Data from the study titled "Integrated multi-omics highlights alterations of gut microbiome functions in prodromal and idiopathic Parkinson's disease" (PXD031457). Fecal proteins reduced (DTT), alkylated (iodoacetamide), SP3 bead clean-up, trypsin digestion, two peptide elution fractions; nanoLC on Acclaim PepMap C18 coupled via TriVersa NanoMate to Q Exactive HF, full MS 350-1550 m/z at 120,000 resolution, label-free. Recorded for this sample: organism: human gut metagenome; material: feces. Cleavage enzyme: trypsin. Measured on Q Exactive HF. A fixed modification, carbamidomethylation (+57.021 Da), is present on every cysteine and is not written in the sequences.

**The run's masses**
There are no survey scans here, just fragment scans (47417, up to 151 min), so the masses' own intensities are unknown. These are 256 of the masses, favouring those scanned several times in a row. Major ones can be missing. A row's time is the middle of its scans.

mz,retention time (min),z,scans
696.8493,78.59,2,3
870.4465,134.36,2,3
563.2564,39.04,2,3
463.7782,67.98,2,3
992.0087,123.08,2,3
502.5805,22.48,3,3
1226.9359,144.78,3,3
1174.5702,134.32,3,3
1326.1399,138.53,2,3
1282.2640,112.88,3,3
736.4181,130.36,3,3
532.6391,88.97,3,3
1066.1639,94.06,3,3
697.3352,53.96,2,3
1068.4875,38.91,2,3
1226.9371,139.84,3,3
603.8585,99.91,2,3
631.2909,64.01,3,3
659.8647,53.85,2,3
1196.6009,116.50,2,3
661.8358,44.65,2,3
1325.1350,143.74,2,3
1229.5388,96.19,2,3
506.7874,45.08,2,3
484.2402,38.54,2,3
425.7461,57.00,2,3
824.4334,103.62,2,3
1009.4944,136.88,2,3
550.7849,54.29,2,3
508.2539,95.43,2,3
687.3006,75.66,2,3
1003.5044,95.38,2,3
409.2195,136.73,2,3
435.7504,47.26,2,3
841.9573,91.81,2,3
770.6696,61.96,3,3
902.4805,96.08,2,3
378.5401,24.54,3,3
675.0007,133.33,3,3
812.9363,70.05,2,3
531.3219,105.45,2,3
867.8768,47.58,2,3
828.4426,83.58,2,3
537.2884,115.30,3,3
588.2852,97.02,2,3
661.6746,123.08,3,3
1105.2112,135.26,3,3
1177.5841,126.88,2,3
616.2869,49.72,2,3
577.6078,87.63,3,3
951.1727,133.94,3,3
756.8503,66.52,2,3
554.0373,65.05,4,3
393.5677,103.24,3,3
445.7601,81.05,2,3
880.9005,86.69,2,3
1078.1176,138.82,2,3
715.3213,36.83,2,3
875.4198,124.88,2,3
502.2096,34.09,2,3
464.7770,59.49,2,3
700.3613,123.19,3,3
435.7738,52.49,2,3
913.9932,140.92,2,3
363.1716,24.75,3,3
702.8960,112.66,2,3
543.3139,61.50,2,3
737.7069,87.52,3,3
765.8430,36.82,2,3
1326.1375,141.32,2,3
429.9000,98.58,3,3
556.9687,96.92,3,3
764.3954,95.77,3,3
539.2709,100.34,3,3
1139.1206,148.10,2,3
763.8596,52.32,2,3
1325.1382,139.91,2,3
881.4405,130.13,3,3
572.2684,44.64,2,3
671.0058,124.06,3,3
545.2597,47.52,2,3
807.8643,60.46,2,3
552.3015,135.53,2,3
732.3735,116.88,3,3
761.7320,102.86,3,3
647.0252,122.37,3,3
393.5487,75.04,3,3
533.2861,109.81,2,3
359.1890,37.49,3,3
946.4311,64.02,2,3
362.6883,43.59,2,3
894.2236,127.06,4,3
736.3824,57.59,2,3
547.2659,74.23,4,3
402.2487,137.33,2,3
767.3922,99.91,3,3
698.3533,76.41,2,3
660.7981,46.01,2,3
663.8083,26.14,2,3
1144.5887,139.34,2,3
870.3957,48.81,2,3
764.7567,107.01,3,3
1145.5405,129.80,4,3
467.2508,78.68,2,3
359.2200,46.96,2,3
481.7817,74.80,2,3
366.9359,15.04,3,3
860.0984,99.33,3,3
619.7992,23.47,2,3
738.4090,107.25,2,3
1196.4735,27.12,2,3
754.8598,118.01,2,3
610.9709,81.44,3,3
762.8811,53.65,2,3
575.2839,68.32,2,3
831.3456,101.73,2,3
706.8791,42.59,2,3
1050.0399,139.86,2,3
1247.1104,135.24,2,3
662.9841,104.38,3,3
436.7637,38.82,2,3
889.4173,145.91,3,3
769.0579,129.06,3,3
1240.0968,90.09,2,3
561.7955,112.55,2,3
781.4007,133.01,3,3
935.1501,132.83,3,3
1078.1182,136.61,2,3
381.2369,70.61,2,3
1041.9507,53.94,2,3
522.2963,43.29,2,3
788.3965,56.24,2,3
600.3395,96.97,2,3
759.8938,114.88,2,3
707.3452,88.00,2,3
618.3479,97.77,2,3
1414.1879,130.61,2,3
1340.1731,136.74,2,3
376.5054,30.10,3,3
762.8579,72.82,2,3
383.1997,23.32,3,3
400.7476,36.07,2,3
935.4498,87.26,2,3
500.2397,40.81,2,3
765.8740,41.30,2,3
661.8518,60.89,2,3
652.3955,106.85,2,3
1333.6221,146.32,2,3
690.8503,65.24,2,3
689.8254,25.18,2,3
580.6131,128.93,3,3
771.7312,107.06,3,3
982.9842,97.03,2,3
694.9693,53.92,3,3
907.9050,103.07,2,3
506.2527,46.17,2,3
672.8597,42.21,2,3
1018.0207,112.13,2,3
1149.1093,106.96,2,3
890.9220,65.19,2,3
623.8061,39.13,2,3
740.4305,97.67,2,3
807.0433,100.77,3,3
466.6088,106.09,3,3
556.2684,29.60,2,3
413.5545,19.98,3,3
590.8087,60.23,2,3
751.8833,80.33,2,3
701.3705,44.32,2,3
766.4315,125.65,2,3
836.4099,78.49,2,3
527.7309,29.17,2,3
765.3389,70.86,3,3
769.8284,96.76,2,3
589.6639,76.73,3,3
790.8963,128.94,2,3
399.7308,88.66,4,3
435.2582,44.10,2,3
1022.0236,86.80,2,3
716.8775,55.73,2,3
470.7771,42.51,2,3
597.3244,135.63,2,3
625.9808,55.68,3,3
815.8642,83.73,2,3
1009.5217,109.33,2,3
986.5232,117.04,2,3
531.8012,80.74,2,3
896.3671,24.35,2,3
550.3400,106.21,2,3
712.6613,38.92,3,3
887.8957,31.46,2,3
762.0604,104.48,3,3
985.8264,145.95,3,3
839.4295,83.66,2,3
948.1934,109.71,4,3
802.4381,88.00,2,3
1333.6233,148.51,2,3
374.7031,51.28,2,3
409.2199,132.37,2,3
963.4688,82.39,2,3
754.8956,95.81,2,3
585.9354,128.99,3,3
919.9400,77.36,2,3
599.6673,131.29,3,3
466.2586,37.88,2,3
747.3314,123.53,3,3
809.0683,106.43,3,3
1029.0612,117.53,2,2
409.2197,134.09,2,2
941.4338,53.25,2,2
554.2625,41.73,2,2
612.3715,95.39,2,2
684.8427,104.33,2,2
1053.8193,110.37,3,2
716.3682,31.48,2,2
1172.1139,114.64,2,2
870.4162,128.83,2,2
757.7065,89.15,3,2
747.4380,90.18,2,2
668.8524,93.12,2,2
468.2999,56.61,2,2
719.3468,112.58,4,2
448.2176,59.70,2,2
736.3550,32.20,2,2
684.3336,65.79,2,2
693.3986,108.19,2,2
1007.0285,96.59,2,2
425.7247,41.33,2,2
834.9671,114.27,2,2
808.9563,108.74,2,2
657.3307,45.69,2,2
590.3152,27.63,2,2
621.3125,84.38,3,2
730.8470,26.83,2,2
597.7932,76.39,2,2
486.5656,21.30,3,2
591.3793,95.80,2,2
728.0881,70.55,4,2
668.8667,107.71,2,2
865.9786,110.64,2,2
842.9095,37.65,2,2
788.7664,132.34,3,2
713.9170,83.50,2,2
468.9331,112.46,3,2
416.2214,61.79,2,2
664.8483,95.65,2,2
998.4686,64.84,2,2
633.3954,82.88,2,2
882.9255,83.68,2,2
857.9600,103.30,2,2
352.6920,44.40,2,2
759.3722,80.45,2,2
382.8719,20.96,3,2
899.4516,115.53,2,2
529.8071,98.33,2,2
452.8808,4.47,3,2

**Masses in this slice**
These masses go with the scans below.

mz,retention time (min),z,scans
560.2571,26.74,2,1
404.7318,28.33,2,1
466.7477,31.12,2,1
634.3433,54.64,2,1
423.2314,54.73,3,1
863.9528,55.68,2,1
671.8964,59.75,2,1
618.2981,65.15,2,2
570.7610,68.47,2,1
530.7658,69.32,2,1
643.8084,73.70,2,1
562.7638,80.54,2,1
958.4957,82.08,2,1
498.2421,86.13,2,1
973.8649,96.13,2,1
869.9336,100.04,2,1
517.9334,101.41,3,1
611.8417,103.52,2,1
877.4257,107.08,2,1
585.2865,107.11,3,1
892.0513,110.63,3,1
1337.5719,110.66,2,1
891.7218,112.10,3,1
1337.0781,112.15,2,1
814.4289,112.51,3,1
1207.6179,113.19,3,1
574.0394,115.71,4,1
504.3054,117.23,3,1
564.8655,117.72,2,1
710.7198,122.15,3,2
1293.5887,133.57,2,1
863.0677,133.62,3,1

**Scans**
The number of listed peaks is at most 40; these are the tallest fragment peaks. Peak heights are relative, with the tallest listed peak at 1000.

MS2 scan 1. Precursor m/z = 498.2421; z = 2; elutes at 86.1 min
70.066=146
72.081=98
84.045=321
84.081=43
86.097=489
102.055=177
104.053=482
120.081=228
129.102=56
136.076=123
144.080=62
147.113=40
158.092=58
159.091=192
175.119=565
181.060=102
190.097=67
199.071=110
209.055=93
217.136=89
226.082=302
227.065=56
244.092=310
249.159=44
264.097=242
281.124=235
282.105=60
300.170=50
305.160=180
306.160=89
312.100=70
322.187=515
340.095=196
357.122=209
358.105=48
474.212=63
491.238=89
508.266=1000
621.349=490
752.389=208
Peptide candidates: {"ENMLWFR": "firm, 99%"}
Peaks accounted for: 508.266 y3, 175.119 y1, 322.187 y2, 621.349 y4, 86.097 immonium L/I, 104.053 immonium M, 84.045 immonium E-H2O, 244.092 b2, 226.082 b2-H2O, 120.081 immonium F, 357.122 b3-H2O, 752.389 y5, 159.091 immonium W, 305.160 y2-NH3, 102.055 a1, 491.238 y3-NH3, 158.092 y1-NH3, 227.065 b2-NH3, 300.170 LW internal, 358.105 b3-NH3

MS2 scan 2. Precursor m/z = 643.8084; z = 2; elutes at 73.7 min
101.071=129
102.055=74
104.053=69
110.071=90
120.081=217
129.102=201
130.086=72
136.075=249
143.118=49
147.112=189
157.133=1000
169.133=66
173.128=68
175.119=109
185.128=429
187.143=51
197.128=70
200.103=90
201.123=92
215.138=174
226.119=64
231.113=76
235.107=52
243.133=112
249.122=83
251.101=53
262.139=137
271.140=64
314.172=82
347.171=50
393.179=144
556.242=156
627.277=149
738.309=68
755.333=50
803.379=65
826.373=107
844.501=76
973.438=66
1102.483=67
Peptide candidates: {"AIEFAQAYMDK": "firm, 99%"}
Peaks accounted for: 157.133 a2, 185.128 b2, 136.075 immonium Y, 120.081 immonium F, 129.102 y1-H2O, 147.112 y1, 215.138 IE-CO internal, 556.242 y4, 627.277 y5, 393.179 y3, 262.139 y2, 101.071 immonium Q, 243.133 IE internal, 826.373 y7, 200.103 AQ internal, 314.172 b3, 102.055 immonium E, 130.086 y1-NH3, 104.053 immonium M, 738.309 y6-NH3, 1102.483 y9, 973.438 y8, 271.140 AQA internal, 235.107 AY internal, 347.171 FAQ internal, 755.333 y6

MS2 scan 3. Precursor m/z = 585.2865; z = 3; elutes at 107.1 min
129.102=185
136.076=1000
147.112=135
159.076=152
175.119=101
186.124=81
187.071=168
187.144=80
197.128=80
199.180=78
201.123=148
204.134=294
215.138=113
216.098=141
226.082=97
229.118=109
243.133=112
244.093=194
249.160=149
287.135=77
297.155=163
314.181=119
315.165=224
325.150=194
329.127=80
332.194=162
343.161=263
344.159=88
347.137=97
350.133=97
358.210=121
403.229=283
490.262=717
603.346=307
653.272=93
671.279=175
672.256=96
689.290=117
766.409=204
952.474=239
Peptide candidates: {"ENVMNTLGEYLSAQGK": "firm, 99%"}
Peaks accounted for: 136.076 immonium Y, 490.262 y5, 603.346 y6, 204.134 y2, 403.229 y4, 343.161 b3, 952.474 y9, 315.165 a3, 766.409 y7, 325.150 b3-H2O, 244.093 b2, 129.102 y1-H2O, 671.279 b6-H2O, 187.071 GE internal, 332.194 y3, 159.076 SA internal, 201.123 LS internal, 216.098 a2, 147.112 y1, 314.181 y3-H2O, 689.290 b6, 215.138 TL internal, 226.082 b2-H2O, 347.137 MNT internal, 350.133 GEY internal, 186.124 y2-H2O, 187.144 TL-CO internal, 197.128 TL-H2O internal, 329.127 MNT-H2O internal, 287.135 SAQ internal

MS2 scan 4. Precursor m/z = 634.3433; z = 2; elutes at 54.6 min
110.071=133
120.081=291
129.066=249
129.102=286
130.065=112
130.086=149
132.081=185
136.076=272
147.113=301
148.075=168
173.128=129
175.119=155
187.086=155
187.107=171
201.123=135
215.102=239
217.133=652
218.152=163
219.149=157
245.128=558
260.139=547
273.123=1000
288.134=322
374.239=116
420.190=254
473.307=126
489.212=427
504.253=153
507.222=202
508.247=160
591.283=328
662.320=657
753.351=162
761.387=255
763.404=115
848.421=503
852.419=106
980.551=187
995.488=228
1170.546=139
Peptide candidates: {"TWAAEHVVGVAK": "fair, 80%"}
Peaks accounted for: 260.139 a2, 288.134 b2, 147.113 y1, 129.102 y1-H2O, 980.551 y10, 218.152 y2, 130.086 y1-NH3, 201.123 y2-NH3, 110.071 immonium H, 473.307 y5, 374.239 y4

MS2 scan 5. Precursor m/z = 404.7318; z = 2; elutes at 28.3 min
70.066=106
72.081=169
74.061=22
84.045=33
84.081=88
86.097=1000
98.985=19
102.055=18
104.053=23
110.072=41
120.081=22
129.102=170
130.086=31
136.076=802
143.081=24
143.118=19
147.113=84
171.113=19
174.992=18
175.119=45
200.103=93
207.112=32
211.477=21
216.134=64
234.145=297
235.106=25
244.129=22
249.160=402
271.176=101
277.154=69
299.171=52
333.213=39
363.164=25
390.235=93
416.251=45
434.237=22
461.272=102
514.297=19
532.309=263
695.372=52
Peptide candidates: {"LYAAGVSK": "firm, 99%"}
Peaks accounted for: 86.097 immonium L/I, 136.076 immonium Y, 249.160 a2, 234.145 y2, 532.309 y6, 129.102 y1-H2O, 72.081 immonium V, 461.272 y5, 390.235 y4, 200.103 AAG internal, 84.081 immonium K-NH3, 147.113 y1, 277.154 b2, 216.134 y2-H2O, 299.171 AAGV internal, 695.372 y7, 333.213 y3, 207.112 YA-CO internal, 130.086 y1-NH3, 235.106 YA internal, 363.164 YAAG internal, 143.081 AA internal, 244.129 GVS internal, 514.297 y6-H2O

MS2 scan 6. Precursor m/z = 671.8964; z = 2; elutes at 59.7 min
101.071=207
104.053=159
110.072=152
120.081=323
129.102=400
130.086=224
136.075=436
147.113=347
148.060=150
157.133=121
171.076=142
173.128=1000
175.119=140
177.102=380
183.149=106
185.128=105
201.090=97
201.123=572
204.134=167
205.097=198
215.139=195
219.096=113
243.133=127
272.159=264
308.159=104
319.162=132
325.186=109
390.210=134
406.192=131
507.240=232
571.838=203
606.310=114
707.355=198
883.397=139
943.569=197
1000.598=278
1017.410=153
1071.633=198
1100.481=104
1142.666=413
Peptide candidates: {"TVAAGPLRPLGYK": "good, 90%"}
Peaks accounted for: 173.128 a2, 201.123 b2, 136.075 immonium Y, 1142.666 y11, 129.102 y1-H2O, 147.113 y1, 1000.598 y9, 272.159 b3, 130.086 y1-NH3, 571.838 y11++, 1071.633 y10, 943.569 y8, 325.186 b4-H2O

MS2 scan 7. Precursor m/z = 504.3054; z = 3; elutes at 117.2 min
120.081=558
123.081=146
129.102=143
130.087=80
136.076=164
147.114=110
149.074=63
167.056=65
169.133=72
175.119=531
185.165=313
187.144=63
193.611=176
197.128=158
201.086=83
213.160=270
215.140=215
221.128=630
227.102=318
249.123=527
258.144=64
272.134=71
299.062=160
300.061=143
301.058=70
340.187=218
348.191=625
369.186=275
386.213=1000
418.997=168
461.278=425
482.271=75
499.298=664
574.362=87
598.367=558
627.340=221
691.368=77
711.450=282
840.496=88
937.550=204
Peptide candidates: {"TFVIIPELVLPNR": "firm, 99%"}
Peaks accounted for: 386.213 y3, 499.298 y4, 221.128 a2, 348.191 b3, 120.081 immonium F, 598.367 y5, 175.119 y1, 249.123 b2, 461.278 b4, 227.102 PE internal, 185.165 VI-CO internal, 711.450 y6, 369.186 y3-NH3, 213.160 VI internal, 340.187 IPE internal, 937.550 y8, 193.611 y3++, 840.496 y7, 574.362 b5, 482.271 y4-NH3, 272.134 y2-NH3

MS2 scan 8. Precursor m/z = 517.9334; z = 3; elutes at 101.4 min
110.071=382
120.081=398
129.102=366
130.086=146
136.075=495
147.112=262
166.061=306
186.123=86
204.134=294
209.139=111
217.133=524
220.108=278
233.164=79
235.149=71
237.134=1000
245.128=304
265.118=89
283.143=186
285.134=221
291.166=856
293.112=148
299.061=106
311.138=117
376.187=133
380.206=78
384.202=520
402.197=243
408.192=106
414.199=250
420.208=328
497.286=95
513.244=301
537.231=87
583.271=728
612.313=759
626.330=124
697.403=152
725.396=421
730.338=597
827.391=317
Peptide candidates: {"VHFLDLPFYESGK": "firm, 99%"}
Peaks accounted for: 237.134 b2, 291.166 y3, 612.313 b5, 583.271 y5, 730.338 y6, 217.133 PF-CO internal, 384.202 b3, 136.075 immonium Y, 725.396 b6, 120.081 immonium F, 110.071 immonium H, 129.102 y1-H2O, 420.208 y4, 827.391 y7, 245.128 PF internal, 513.244 HFLD internal, 204.134 y2, 147.112 y1, 414.199 y7++, 402.197 y4-H2O, 285.134 HF internal, 283.143 FY-CO internal, 697.403 a6, 293.112 YE internal, 130.086 y1-NH3, 376.187 FLD internal, 311.138 FY internal, 209.139 a2, 408.192 PFY internal, 497.286 b4, 265.118 YE-CO internal, 537.231 PFYE internal, 186.123 y2-H2O

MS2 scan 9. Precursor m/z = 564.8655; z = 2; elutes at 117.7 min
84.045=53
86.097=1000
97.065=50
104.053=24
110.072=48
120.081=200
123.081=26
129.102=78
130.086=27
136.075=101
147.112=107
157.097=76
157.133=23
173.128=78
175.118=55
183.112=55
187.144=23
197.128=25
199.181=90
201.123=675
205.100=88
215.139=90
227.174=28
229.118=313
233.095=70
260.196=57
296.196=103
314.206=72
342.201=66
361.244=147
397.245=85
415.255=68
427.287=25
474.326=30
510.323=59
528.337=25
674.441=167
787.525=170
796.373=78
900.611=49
Peptide candidates: {"DLIISLITLK": "firm, 99%"}
Peaks accounted for: 86.097 immonium L/I, 201.123 a2, 229.118 b2, 787.525 y7, 674.441 y6, 361.244 y3, 147.112 y1, 215.139 IT internal, 199.181 LI-CO internal, 129.102 y1-H2O, 314.206 a3, 415.255 SLIT internal, 342.201 b3, 260.196 y2, 900.611 y8, 474.326 y4, 227.174 LI internal, 130.086 y1-NH3, 197.128 IT-H2O internal, 187.144 IT-CO internal

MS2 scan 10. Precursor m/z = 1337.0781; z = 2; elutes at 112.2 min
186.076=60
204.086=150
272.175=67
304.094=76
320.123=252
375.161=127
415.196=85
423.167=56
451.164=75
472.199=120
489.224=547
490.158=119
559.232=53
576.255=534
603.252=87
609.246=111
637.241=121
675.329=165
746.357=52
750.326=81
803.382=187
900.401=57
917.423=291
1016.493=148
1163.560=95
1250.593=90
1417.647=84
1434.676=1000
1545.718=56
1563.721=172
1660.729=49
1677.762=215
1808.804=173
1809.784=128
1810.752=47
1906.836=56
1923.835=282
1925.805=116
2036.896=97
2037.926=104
Peptide candidates: {"FDGMWIDMNEPSSFVNGAVSPGCR": "firm, 99%"}
Peaks accounted for: 1434.676 y14, 489.224 y4, 576.255 y5, 917.423 y9, 1923.835 y18, 320.123 b3, 1677.762 y16, 803.382 y8, 1808.804 y17, 1563.721 y15, 675.329 y6, 1016.493 y10, 637.241 b5, 472.199 y4-NH3, 490.158 DMNE internal, 609.246 a5, 2036.896 y19, 1163.560 y11, 1250.593 y12, 415.196 WID internal, 1417.647 y14-NH3, 750.326 b6, 304.094 DGM internal, 451.164 b4, 900.401 y9-NH3, 423.167 a4, 1545.718 y15-H2O, 559.232 y5-NH3, 746.357 y7, 1660.729 y16-NH3

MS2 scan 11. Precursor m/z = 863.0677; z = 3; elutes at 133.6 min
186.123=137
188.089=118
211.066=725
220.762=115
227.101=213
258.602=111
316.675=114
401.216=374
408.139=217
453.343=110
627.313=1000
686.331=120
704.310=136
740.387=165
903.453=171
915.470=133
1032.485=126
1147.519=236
Peptide candidates: {"FEDIIMELMDTVDEYIPEPER picked at isotope +3": "good, 90%"}
Peaks accounted for: 627.313 y5, 401.216 y3, 1147.519 y9, 408.139 DEY internal, 227.101 PE internal, 903.453 y7, 740.387 y6, 1032.485 y8

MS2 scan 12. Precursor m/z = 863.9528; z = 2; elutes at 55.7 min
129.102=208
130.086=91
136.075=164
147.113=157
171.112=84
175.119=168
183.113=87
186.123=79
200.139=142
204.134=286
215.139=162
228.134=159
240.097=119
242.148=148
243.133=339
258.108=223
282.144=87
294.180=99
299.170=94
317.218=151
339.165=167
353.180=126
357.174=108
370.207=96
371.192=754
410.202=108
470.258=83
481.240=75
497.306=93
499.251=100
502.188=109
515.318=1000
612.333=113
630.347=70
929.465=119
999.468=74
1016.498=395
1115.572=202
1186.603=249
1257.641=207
Peptide candidates: {"IEQVAAVSANNDPTIGK": "firm, 99%"}
Peaks accounted for: 515.318 y5, 371.192 b3, 1016.498 y10, 243.133 b2, 204.134 y2, 1186.603 y12, 258.108 EQ internal, 129.102 y1-H2O, 1257.641 y13, 1115.572 y11, 339.165 EQV-H2O internal, 215.139 a2, 228.134 QV internal, 147.113 y1, 317.218 y3, 242.148 VAA internal, 200.139 QV-CO internal, 353.180 b3-H2O, 240.097 EQ-H2O internal, 929.465 y9, 612.333 b6, 357.174 EQV internal, 370.207 QVAA internal, 299.170 QVA internal, 497.306 y5-H2O, 130.086 y1-NH3, 171.112 VA internal, 470.258 b4, 186.123 y2-H2O, 999.468 y10-NH3, 630.347 y6

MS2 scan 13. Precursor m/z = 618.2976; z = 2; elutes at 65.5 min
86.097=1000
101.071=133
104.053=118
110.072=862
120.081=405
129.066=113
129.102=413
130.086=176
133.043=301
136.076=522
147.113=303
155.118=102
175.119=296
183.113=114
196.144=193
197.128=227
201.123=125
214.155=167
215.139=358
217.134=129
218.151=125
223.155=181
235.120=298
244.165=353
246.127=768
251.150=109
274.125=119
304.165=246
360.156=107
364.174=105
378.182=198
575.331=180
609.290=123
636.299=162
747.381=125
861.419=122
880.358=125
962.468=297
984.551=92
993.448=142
Peptide candidates: {"HPFDTFICAK": "good, 90%"}
Peaks accounted for: 86.097 immonium L/I, 110.072 immonium H, 129.102 y1-H2O, 120.081 immonium F, 147.113 y1, 133.043 immonium C(cam), 235.120 b2, 378.182 y3, 130.086 y1-NH3, 218.151 y2, 201.123 y2-NH3, 609.290 prec-H2O++, 360.156 PFD internal, 364.174 b3-H2O

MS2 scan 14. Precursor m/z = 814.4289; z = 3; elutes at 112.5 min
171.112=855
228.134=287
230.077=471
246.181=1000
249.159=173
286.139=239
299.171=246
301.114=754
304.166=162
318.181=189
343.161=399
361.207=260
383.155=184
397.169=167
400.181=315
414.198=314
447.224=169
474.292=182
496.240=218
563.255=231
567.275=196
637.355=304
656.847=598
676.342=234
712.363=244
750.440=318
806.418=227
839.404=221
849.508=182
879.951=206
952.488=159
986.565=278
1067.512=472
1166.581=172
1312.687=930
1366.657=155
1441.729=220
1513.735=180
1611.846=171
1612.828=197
Peptide candidates: {"VALNDAVFGIEPNDHVLYLDVK": "firm, 99%"}
Peaks accounted for: 246.181 y2, 1312.687 y11, 171.112 b2, 301.114 NDA internal, 656.847 y11++, 230.077 ND internal, 343.161 LND internal, 750.440 y6, 400.181 NDAV internal, 414.198 ALND internal, 637.355 y5, 228.134 LN internal, 986.565 y8, 361.207 y3, 299.171 ALN internal, 712.363 y12-H2O++, 286.139 DAV internal, 676.342 PNDHVL internal, 563.255 PNDHV internal, 806.418 y14++, 1441.729 y12, 496.240 b5-NH3, 879.951 y15++, 567.275 b6-NH3, 318.181 AVF internal, 474.292 y4, 849.508 y7, 1611.846 y14, 447.224 FGIE internal, 304.166 VFG internal

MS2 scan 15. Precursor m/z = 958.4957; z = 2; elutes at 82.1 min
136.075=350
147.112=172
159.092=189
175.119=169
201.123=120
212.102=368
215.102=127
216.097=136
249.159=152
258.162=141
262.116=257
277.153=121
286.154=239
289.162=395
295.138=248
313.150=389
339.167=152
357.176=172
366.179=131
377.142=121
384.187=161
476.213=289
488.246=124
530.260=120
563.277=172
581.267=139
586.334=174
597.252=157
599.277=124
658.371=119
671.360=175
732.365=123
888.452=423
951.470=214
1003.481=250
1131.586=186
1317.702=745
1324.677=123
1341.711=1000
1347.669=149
Peptide candidates: {"VDFNVPLKDGVITNDNR": "firm, 99%"}
Peaks accounted for: 1341.711 y12, 888.452 y8, 289.162 y2, 476.213 b4, 1003.481 y9, 671.360 y12++, 175.119 y1, 215.102 b2, 732.365 y6, 1324.677 y12-NH3

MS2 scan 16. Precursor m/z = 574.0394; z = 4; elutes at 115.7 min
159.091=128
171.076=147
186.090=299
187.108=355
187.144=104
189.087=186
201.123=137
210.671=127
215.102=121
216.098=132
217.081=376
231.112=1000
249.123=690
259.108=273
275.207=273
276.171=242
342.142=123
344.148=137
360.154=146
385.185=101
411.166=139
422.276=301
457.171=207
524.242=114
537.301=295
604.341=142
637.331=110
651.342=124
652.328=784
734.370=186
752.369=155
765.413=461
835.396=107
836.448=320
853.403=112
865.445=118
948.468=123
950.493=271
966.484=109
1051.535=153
Peptide candidates: {"EFTDVDAHTLLTNALDDFKK": "good, 90%"}
Peaks accounted for: 652.328 y5, 249.123 a2, 765.413 y6, 217.081 TD internal, 187.108 DV-CO internal, 836.448 y7, 422.276 y3, 537.301 y4, 259.108 b2-H2O, 275.207 y2, 950.493 y8, 276.171 FK internal, 189.087 TD-CO internal, 1051.535 y9, 360.154 b3-H2O, 216.098 TN internal, 215.102 DV internal

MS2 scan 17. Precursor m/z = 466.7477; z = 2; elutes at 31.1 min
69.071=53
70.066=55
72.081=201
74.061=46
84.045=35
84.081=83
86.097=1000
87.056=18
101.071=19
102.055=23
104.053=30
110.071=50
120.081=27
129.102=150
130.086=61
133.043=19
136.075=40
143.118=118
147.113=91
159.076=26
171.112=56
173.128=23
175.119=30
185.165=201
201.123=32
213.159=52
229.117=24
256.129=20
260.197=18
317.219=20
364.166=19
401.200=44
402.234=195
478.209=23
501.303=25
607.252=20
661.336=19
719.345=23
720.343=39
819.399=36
Peptide candidates: {"IVLENCGK": "good, 95%"}
Peaks accounted for: 86.097 immonium L/I, 185.165 a2, 72.081 immonium V, 129.102 y1-H2O, 147.113 y1, 84.081 immonium K-NH3, 130.086 y1-NH3, 213.159 b2, 401.200 y7-H2O++, 720.343 y6, 819.399 y7, 84.045 immonium E-H2O, 478.209 y4, 102.055 immonium E, 607.252 y5, 133.043 immonium C(cam), 364.166 y3, 87.056 immonium N

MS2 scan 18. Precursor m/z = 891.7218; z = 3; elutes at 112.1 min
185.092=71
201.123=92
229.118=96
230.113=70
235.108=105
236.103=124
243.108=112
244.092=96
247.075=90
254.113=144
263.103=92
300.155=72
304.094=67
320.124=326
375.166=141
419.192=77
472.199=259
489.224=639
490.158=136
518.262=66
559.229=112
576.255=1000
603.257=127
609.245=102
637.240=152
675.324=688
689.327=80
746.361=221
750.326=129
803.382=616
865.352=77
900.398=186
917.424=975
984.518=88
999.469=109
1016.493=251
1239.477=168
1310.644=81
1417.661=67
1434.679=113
Same neutral mass as scan 10, at another charge and at about the same time. The peaks in common include that scan's y4, y5, y6, y7, y8, y9, y10 and y14.
Peptide candidates: {"FDGMWIDMNEPSSFVNGAVSPGCR": "firm, 99%"}
Peaks accounted for: 576.255 y5, 917.424 y9, 675.324 y6, 489.224 y4, 803.382 y8, 320.124 b3, 472.199 y4-NH3, 1016.493 y10, 746.361 y7, 900.398 y9-NH3, 1239.477 b10, 637.240 b5, 490.158 DMNE internal, 750.326 b6, 1434.679 y14, 559.229 y5-NH3, 243.108 NGA internal, 999.469 y10-NH3, 235.108 a2, 609.245 a5, 244.092 NE internal, 229.118 ID internal, 201.123 ID-CO internal, 263.103 b2, 247.075 DM internal, 419.192 PSSF internal, 865.352 b7, 185.092 PS internal, 304.094 DGM internal, 1417.661 y14-NH3, 518.262 PSSFV internal

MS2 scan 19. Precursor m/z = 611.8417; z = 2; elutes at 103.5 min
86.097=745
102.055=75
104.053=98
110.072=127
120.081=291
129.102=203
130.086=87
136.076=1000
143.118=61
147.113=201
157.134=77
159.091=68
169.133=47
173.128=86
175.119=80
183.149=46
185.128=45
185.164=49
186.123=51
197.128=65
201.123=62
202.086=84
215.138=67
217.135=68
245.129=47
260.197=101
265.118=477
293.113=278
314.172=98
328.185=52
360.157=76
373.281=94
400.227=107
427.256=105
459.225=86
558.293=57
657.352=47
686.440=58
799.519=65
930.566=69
Peptide candidates: {"YEMLDVVLIK": "firm, 99%"}
Peaks accounted for: 136.076 immonium Y, 86.097 immonium L/I, 265.118 a2, 293.113 b2, 129.102 y1-H2O, 147.113 y1, 427.256 LDVV internal, 260.197 y2, 314.172 DVV internal, 104.053 immonium M, 373.281 y3, 130.086 y1-NH3, 459.225 MLDV internal, 360.157 MLD internal, 102.055 immonium E, 930.566 y8, 799.519 y7, 686.440 y6, 328.185 LDV internal

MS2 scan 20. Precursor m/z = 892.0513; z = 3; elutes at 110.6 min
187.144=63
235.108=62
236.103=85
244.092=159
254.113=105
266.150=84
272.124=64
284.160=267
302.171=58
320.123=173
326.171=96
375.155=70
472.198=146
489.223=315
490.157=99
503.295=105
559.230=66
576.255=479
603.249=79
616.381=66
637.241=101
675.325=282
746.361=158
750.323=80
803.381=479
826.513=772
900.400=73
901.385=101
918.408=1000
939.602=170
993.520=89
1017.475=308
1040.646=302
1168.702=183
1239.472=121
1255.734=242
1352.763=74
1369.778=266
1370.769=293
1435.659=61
Compared with scan 18, the neutral mass is about 0.99 Da heavier. The peaks in common include that scan's b5, b6, b10, y4, y5, y6, y7 and y8. Shifted by that mass: scan 18's y9 to 918.408, y10 to 1017.475, y14 to 1435.659.
Peptide candidates: {"FDGMWIDMNEPSSFVN[Deamidated]GAVSPGCR": "good, 90%"}
Peaks accounted for: 918.408 y9, 803.381 y8, 576.255 y5, 489.223 y4, 1017.475 y10, 675.325 y6, 284.160 VSP internal, 320.123 b3, 244.092 NE internal, 746.361 y7, 472.198 y4-NH3, 1239.472 b10, 254.113 PSS-H2O internal, 901.385 y9-NH3, 637.241 b5, 490.157 DMNE internal, 266.150 VSP-H2O internal, 750.323 b6, 900.400 y9-H2O, 559.230 y5-NH3, 272.124 PSS internal, 235.108 a2, 1435.659 y14

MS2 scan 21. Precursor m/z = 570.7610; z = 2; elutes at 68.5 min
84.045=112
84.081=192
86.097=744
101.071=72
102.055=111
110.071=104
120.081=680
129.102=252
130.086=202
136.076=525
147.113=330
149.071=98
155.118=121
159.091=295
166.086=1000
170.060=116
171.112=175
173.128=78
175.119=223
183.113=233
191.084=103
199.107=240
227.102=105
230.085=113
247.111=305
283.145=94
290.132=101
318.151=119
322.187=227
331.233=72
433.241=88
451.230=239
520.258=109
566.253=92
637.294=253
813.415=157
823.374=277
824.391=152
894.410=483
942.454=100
Peptide candidates: {"VM[Oxidation]AWADEFR": "firm, 99%"}
Peaks accounted for: 120.081 immonium F, 894.410 y7, 247.111 b2, 159.091 immonium W, 823.374 y6, 637.294 y5, 451.230 y3, 183.113 b2-CH4SO, 322.187 y2, 175.119 y1, 318.151 b3, 84.045 immonium E-H2O, 102.055 immonium E, 566.253 y4

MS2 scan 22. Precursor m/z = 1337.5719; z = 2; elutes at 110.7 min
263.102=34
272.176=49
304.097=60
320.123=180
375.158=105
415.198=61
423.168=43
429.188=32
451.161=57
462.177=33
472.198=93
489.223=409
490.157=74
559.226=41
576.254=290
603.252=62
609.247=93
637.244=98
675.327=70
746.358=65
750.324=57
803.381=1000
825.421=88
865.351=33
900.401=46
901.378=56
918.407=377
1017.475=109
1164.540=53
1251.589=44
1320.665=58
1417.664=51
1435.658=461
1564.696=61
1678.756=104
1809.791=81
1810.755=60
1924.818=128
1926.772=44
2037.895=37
Same neutral mass as scan 20, in a different charge state and at about the same time. Shared peaks include scan 20's y4, y5, y6, y7, y8, y9, y10 and y14.
Peptide candidates: {"FDGMWIDMNEPSSFVN[Deamidated]GAVSPGCR": "firm, 99%"}
Peaks accounted for: 803.381 y8, 1435.658 y14, 489.223 y4, 918.407 y9, 576.254 y5, 320.123 b3, 1924.818 y18, 1017.475 y10, 1678.756 y16, 637.244 b5, 472.198 y4-NH3, 609.247 a5, 1809.791 y17, 490.157 DMNE internal, 675.327 y6, 746.358 y7, 415.198 WID internal, 1564.696 y15, 304.097 DGM internal, 451.161 b4, 750.324 b6, 901.378 y9-NH3, 1164.540 y11, 1417.664 y14-H2O, 900.401 y9-H2O, 1251.589 y12, 423.168 a4, 559.226 y5-NH3, 2037.895 y19, 263.102 b2, 865.351 b7

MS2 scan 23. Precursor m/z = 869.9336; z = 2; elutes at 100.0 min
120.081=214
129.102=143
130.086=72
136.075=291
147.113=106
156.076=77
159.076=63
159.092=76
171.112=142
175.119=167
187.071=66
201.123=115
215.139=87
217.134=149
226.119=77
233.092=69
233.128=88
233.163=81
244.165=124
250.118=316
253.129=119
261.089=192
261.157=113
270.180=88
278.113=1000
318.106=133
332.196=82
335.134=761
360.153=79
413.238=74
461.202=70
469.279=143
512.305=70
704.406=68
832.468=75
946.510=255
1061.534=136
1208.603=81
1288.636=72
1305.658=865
Peptide candidates: {"NYGVPFDNGATIMAIR": "firm, 99%"}
Peaks accounted for: 278.113 b2, 1305.658 y12, 335.134 b3, 250.118 a2, 136.075 immonium Y, 946.510 y9, 120.081 immonium F, 261.089 b2-NH3, 175.119 y1, 1061.534 y10, 318.106 b3-NH3, 215.139 TI internal, 1208.603 y11, 360.153 PFD internal, 832.468 y8, 1288.636 y12-NH3, 704.406 y6

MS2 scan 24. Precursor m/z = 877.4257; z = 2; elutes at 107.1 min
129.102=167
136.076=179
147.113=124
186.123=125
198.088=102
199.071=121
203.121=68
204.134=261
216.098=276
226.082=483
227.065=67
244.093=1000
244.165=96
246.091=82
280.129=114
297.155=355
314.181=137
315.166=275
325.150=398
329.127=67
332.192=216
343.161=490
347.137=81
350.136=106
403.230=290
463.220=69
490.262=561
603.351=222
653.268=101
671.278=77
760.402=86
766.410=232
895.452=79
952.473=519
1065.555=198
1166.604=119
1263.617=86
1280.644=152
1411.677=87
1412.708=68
Same neutral mass as scan 3, in a different charge state and at about the same time. Recurring here: scan 3's y1, y2, y3, y4, y5, y6, y7 and y9.
Peptide candidates: {"ENVMNTLGEYLSAQGK": "firm, 99%"}
Peaks accounted for: 244.093 b2, 490.262 y5, 952.473 y9, 343.161 b3, 226.082 b2-H2O, 325.150 b3-H2O, 403.230 y4, 216.098 a2, 315.166 a3, 204.134 y2, 766.410 y7, 603.351 y6, 332.192 y3, 1065.555 y10, 136.076 immonium Y, 129.102 y1-H2O, 1280.644 y12, 314.181 y3-H2O, 186.123 y2-H2O, 147.113 y1, 1166.604 y11, 350.136 GEY internal, 1411.677 y13, 1263.617 y12-NH3, 246.091 MN internal, 347.137 MNT internal, 895.452 y8, 671.278 b6-H2O, 463.220 LGEY internal, 227.065 b2-NH3, 329.127 MNT-H2O internal

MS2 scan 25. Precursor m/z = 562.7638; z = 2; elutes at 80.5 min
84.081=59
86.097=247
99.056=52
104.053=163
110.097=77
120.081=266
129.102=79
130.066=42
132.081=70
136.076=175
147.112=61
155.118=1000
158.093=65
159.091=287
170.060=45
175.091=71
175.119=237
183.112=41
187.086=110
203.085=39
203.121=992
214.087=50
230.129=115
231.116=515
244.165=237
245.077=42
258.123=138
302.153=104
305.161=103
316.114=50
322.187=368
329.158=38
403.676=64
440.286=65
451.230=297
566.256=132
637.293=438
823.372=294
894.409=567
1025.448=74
Relative to scan 21, the neutral mass is about 15.99 Da lighter. Shared peaks include scan 21's y1, y2, y3, y4, y5, y6 and y7. Moved by the same mass: scan 21's b2 to 231.116, b3 to 302.153.
Peptide candidates: {"VMAWADEFR": "firm, 99%"}
Peaks accounted for: 203.121 a2, 894.409 y7, 231.116 b2, 637.293 y5, 322.187 y2, 451.230 y3, 823.372 y6, 159.091 immonium W, 120.081 immonium F, 175.119 y1, 104.053 immonium M, 258.123 AW internal, 566.256 y4, 230.129 AW-CO internal, 302.153 b3, 305.161 y2-NH3, 1025.448 y8, 175.091 MA-CO internal, 158.093 y1-NH3, 403.676 y6-NH3++, 316.114 ADE internal, 245.077 DE internal, 203.085 MA internal, 329.158 AWA internal

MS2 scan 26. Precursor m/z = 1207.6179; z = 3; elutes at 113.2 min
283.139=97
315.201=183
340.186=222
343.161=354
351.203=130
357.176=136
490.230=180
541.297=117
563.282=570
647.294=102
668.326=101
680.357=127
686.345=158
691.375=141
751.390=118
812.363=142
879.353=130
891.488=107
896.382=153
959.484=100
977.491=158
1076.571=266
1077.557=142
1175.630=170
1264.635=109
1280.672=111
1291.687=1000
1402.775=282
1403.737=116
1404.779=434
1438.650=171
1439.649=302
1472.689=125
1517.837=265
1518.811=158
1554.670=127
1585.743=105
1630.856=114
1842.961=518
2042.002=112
Peptide candidates: {"IQYGGSVSAASAPELFAQPDIDGGLVGGASLKPDFGK picked at isotope +1": "good, 90%"}
Peaks accounted for: 563.282 y5, 1842.961 y19, 343.161 IDGG internal, 1402.775 y15, 1076.571 y11, 340.186 PEL internal, 1175.630 y12, 686.345 PELFAQ internal, 977.491 y20-NH3++, 691.375 y6, 351.203 y3, 1630.856 y17, 1264.635 y25++, 891.488 y8

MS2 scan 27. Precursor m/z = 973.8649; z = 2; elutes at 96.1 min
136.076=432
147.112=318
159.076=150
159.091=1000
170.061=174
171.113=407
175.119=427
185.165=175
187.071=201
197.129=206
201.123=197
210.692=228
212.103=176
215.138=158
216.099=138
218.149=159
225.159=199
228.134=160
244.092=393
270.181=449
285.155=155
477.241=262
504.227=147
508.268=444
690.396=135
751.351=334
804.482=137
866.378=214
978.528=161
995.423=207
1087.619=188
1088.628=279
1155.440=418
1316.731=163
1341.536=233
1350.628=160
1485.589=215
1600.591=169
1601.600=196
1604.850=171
Peptide candidates: {"WCDGSWCEDQDFWR": "firm, 99%"}
Peaks accounted for: 159.091 immonium W, 508.268 y3, 175.119 y1, 1155.440 y8, 751.351 y5, 1341.536 y9, 1485.589 y11, 866.378 y6, 995.423 y7, 1601.600 y12 M+1, 1600.591 y12

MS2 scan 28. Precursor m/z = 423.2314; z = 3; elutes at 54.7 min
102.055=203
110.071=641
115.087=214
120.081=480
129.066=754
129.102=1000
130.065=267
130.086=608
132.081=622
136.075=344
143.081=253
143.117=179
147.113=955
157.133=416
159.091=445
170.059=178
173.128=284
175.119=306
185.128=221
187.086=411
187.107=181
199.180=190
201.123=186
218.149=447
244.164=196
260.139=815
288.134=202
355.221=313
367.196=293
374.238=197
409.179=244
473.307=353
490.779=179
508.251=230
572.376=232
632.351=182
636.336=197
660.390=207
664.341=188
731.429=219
Peptide candidates: {"TWAAEHVVGVAK": "firm, 99%"}
Peaks accounted for: 129.102 y1-H2O, 147.113 y1, 260.139 a2, 110.071 immonium H, 130.086 y1-NH3, 218.149 y2, 159.091 immonium W, 473.307 y5, 355.221 y7++, 572.376 y6, 102.055 immonium E, 288.134 b2, 374.238 y4, 201.123 y2-NH3, 490.779 y10++

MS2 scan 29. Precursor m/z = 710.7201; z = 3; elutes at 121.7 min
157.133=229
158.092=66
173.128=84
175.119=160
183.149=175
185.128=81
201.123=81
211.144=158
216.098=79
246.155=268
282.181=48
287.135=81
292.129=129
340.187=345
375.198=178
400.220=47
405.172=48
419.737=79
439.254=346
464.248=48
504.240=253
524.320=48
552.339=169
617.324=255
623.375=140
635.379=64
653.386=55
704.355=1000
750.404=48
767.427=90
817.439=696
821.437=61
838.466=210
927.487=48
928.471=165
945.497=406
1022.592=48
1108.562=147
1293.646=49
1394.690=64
Peptide candidates: {"ALWIQTGVYFLATCLVFK": "speculative, 30%"}
Peaks accounted for: 157.133 a2, 838.466 y7, 375.198 y6-H2O++, 767.427 y6, 185.128 b2, 821.437 y7-NH3

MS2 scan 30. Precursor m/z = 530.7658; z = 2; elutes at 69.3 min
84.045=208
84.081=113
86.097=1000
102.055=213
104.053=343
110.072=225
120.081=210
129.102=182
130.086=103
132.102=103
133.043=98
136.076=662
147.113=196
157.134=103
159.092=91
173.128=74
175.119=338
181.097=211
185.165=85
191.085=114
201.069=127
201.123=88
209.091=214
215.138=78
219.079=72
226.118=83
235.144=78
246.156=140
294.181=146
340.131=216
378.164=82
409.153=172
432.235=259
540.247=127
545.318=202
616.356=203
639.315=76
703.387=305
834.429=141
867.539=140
Peptide candidates: {"EPMSAIWAR": "firm, 99%"}
Peaks accounted for: 86.097 immonium L/I, 104.053 immonium M, 175.119 y1, 703.387 y6, 432.235 y3, 340.131 b3-H2O, 209.091 b2-H2O, 102.055 a1, 84.045 immonium E-H2O, 616.356 y5, 545.318 y4, 834.429 y7, 246.156 y2, 201.069 MS-H2O internal, 191.085 MS-CO internal, 159.092 immonium W, 219.079 MS internal

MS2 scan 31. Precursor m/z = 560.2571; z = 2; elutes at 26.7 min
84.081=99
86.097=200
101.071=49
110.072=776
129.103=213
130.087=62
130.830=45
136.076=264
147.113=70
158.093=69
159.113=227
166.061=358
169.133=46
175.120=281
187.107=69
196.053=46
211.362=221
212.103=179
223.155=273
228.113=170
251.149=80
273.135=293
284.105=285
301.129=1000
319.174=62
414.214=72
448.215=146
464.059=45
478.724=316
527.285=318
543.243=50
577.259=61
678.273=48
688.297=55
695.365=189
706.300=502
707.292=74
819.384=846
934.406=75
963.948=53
Peptide candidates: {"NWLESGEER": "fair, 80%"}
Peaks accounted for: 301.129 b2, 819.384 y7, 706.300 y6, 273.135 a2, 284.105 b2-NH3, 175.120 y1, 86.097 immonium L/I, 414.214 b3, 158.093 y1-NH3, 577.259 y5, 688.297 y6-H2O

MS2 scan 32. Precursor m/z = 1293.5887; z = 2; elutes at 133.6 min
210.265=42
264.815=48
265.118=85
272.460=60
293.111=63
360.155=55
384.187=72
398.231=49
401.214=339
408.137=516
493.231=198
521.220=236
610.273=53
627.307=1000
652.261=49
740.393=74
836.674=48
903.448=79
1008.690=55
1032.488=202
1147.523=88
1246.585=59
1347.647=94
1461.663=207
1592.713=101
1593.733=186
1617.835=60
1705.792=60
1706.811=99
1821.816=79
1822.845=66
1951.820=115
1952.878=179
Peptide candidates: {"FEDIIMELMDTVDEYIPEPER picked at isotope +2": "good, 90%"}
Peaks accounted for: 627.307 y5, 408.137 DEY internal, 401.214 y3, 521.220 DEYI internal, 1032.488 y8, 1593.733 y13, 1706.811 y14, 1347.647 y11, 1147.523 y9, 265.118 EY-CO internal, 903.448 y7, 740.393 y6, 384.187 y3-NH3, 293.111 EY internal, 1246.585 y10, 360.155 LMD internal, 610.273 y5-NH3

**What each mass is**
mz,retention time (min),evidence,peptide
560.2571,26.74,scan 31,NWLESGEER (uncertain)
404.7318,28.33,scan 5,LYAAGVSK
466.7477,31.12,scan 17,IVLENCGK
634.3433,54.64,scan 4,TWAAEHVVGVAK (uncertain)
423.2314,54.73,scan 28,TWAAEHVVGVAK
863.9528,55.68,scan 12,IEQVAAVSANNDPTIGK
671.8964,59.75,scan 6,TVAAGPLRPLGYK
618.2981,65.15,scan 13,HPFDTFICAK
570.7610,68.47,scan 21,VM[Oxidation]AWADEFR
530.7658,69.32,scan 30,EPMSAIWAR
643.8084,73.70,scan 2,AIEFAQAYMDK
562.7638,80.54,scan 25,VMAWADEFR
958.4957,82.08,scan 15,VDFNVPLKDGVITNDNR
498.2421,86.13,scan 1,ENMLWFR
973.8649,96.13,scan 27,WCDGSWCEDQDFWR
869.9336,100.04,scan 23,NYGVPFDNGATIMAIR
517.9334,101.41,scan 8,VHFLDLPFYESGK
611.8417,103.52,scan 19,YEMLDVVLIK
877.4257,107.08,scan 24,ENVMNTLGEYLSAQGK
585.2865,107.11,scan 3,ENVMNTLGEYLSAQGK
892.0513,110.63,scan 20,FDGMWIDMNEPSSFVN[Deamidated]GAVSPGCR
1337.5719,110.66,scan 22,FDGMWIDMNEPSSFVN[Deamidated]GAVSPGCR
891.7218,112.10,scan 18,FDGMWIDMNEPSSFVNGAVSPGCR
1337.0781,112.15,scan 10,FDGMWIDMNEPSSFVNGAVSPGCR
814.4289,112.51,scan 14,VALNDAVFGIEPNDHVLYLDVK
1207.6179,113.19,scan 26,IQYGGSVSAASAPELFAQPDIDGGLVGGASLKPDFGK picked at isotope +1
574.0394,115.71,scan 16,EFTDVDAHTLLTNALDDFKK
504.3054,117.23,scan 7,TFVIIPELVLPNR
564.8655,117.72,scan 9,DLIISLITLK
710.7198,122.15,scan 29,ALWIQTGVYFLATCLVFK (only a guess)
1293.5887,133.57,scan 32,FEDIIMELMDTVDEYIPEPER picked at isotope +2
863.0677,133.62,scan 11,FEDIIMELMDTVDEYIPEPER picked at isotope +3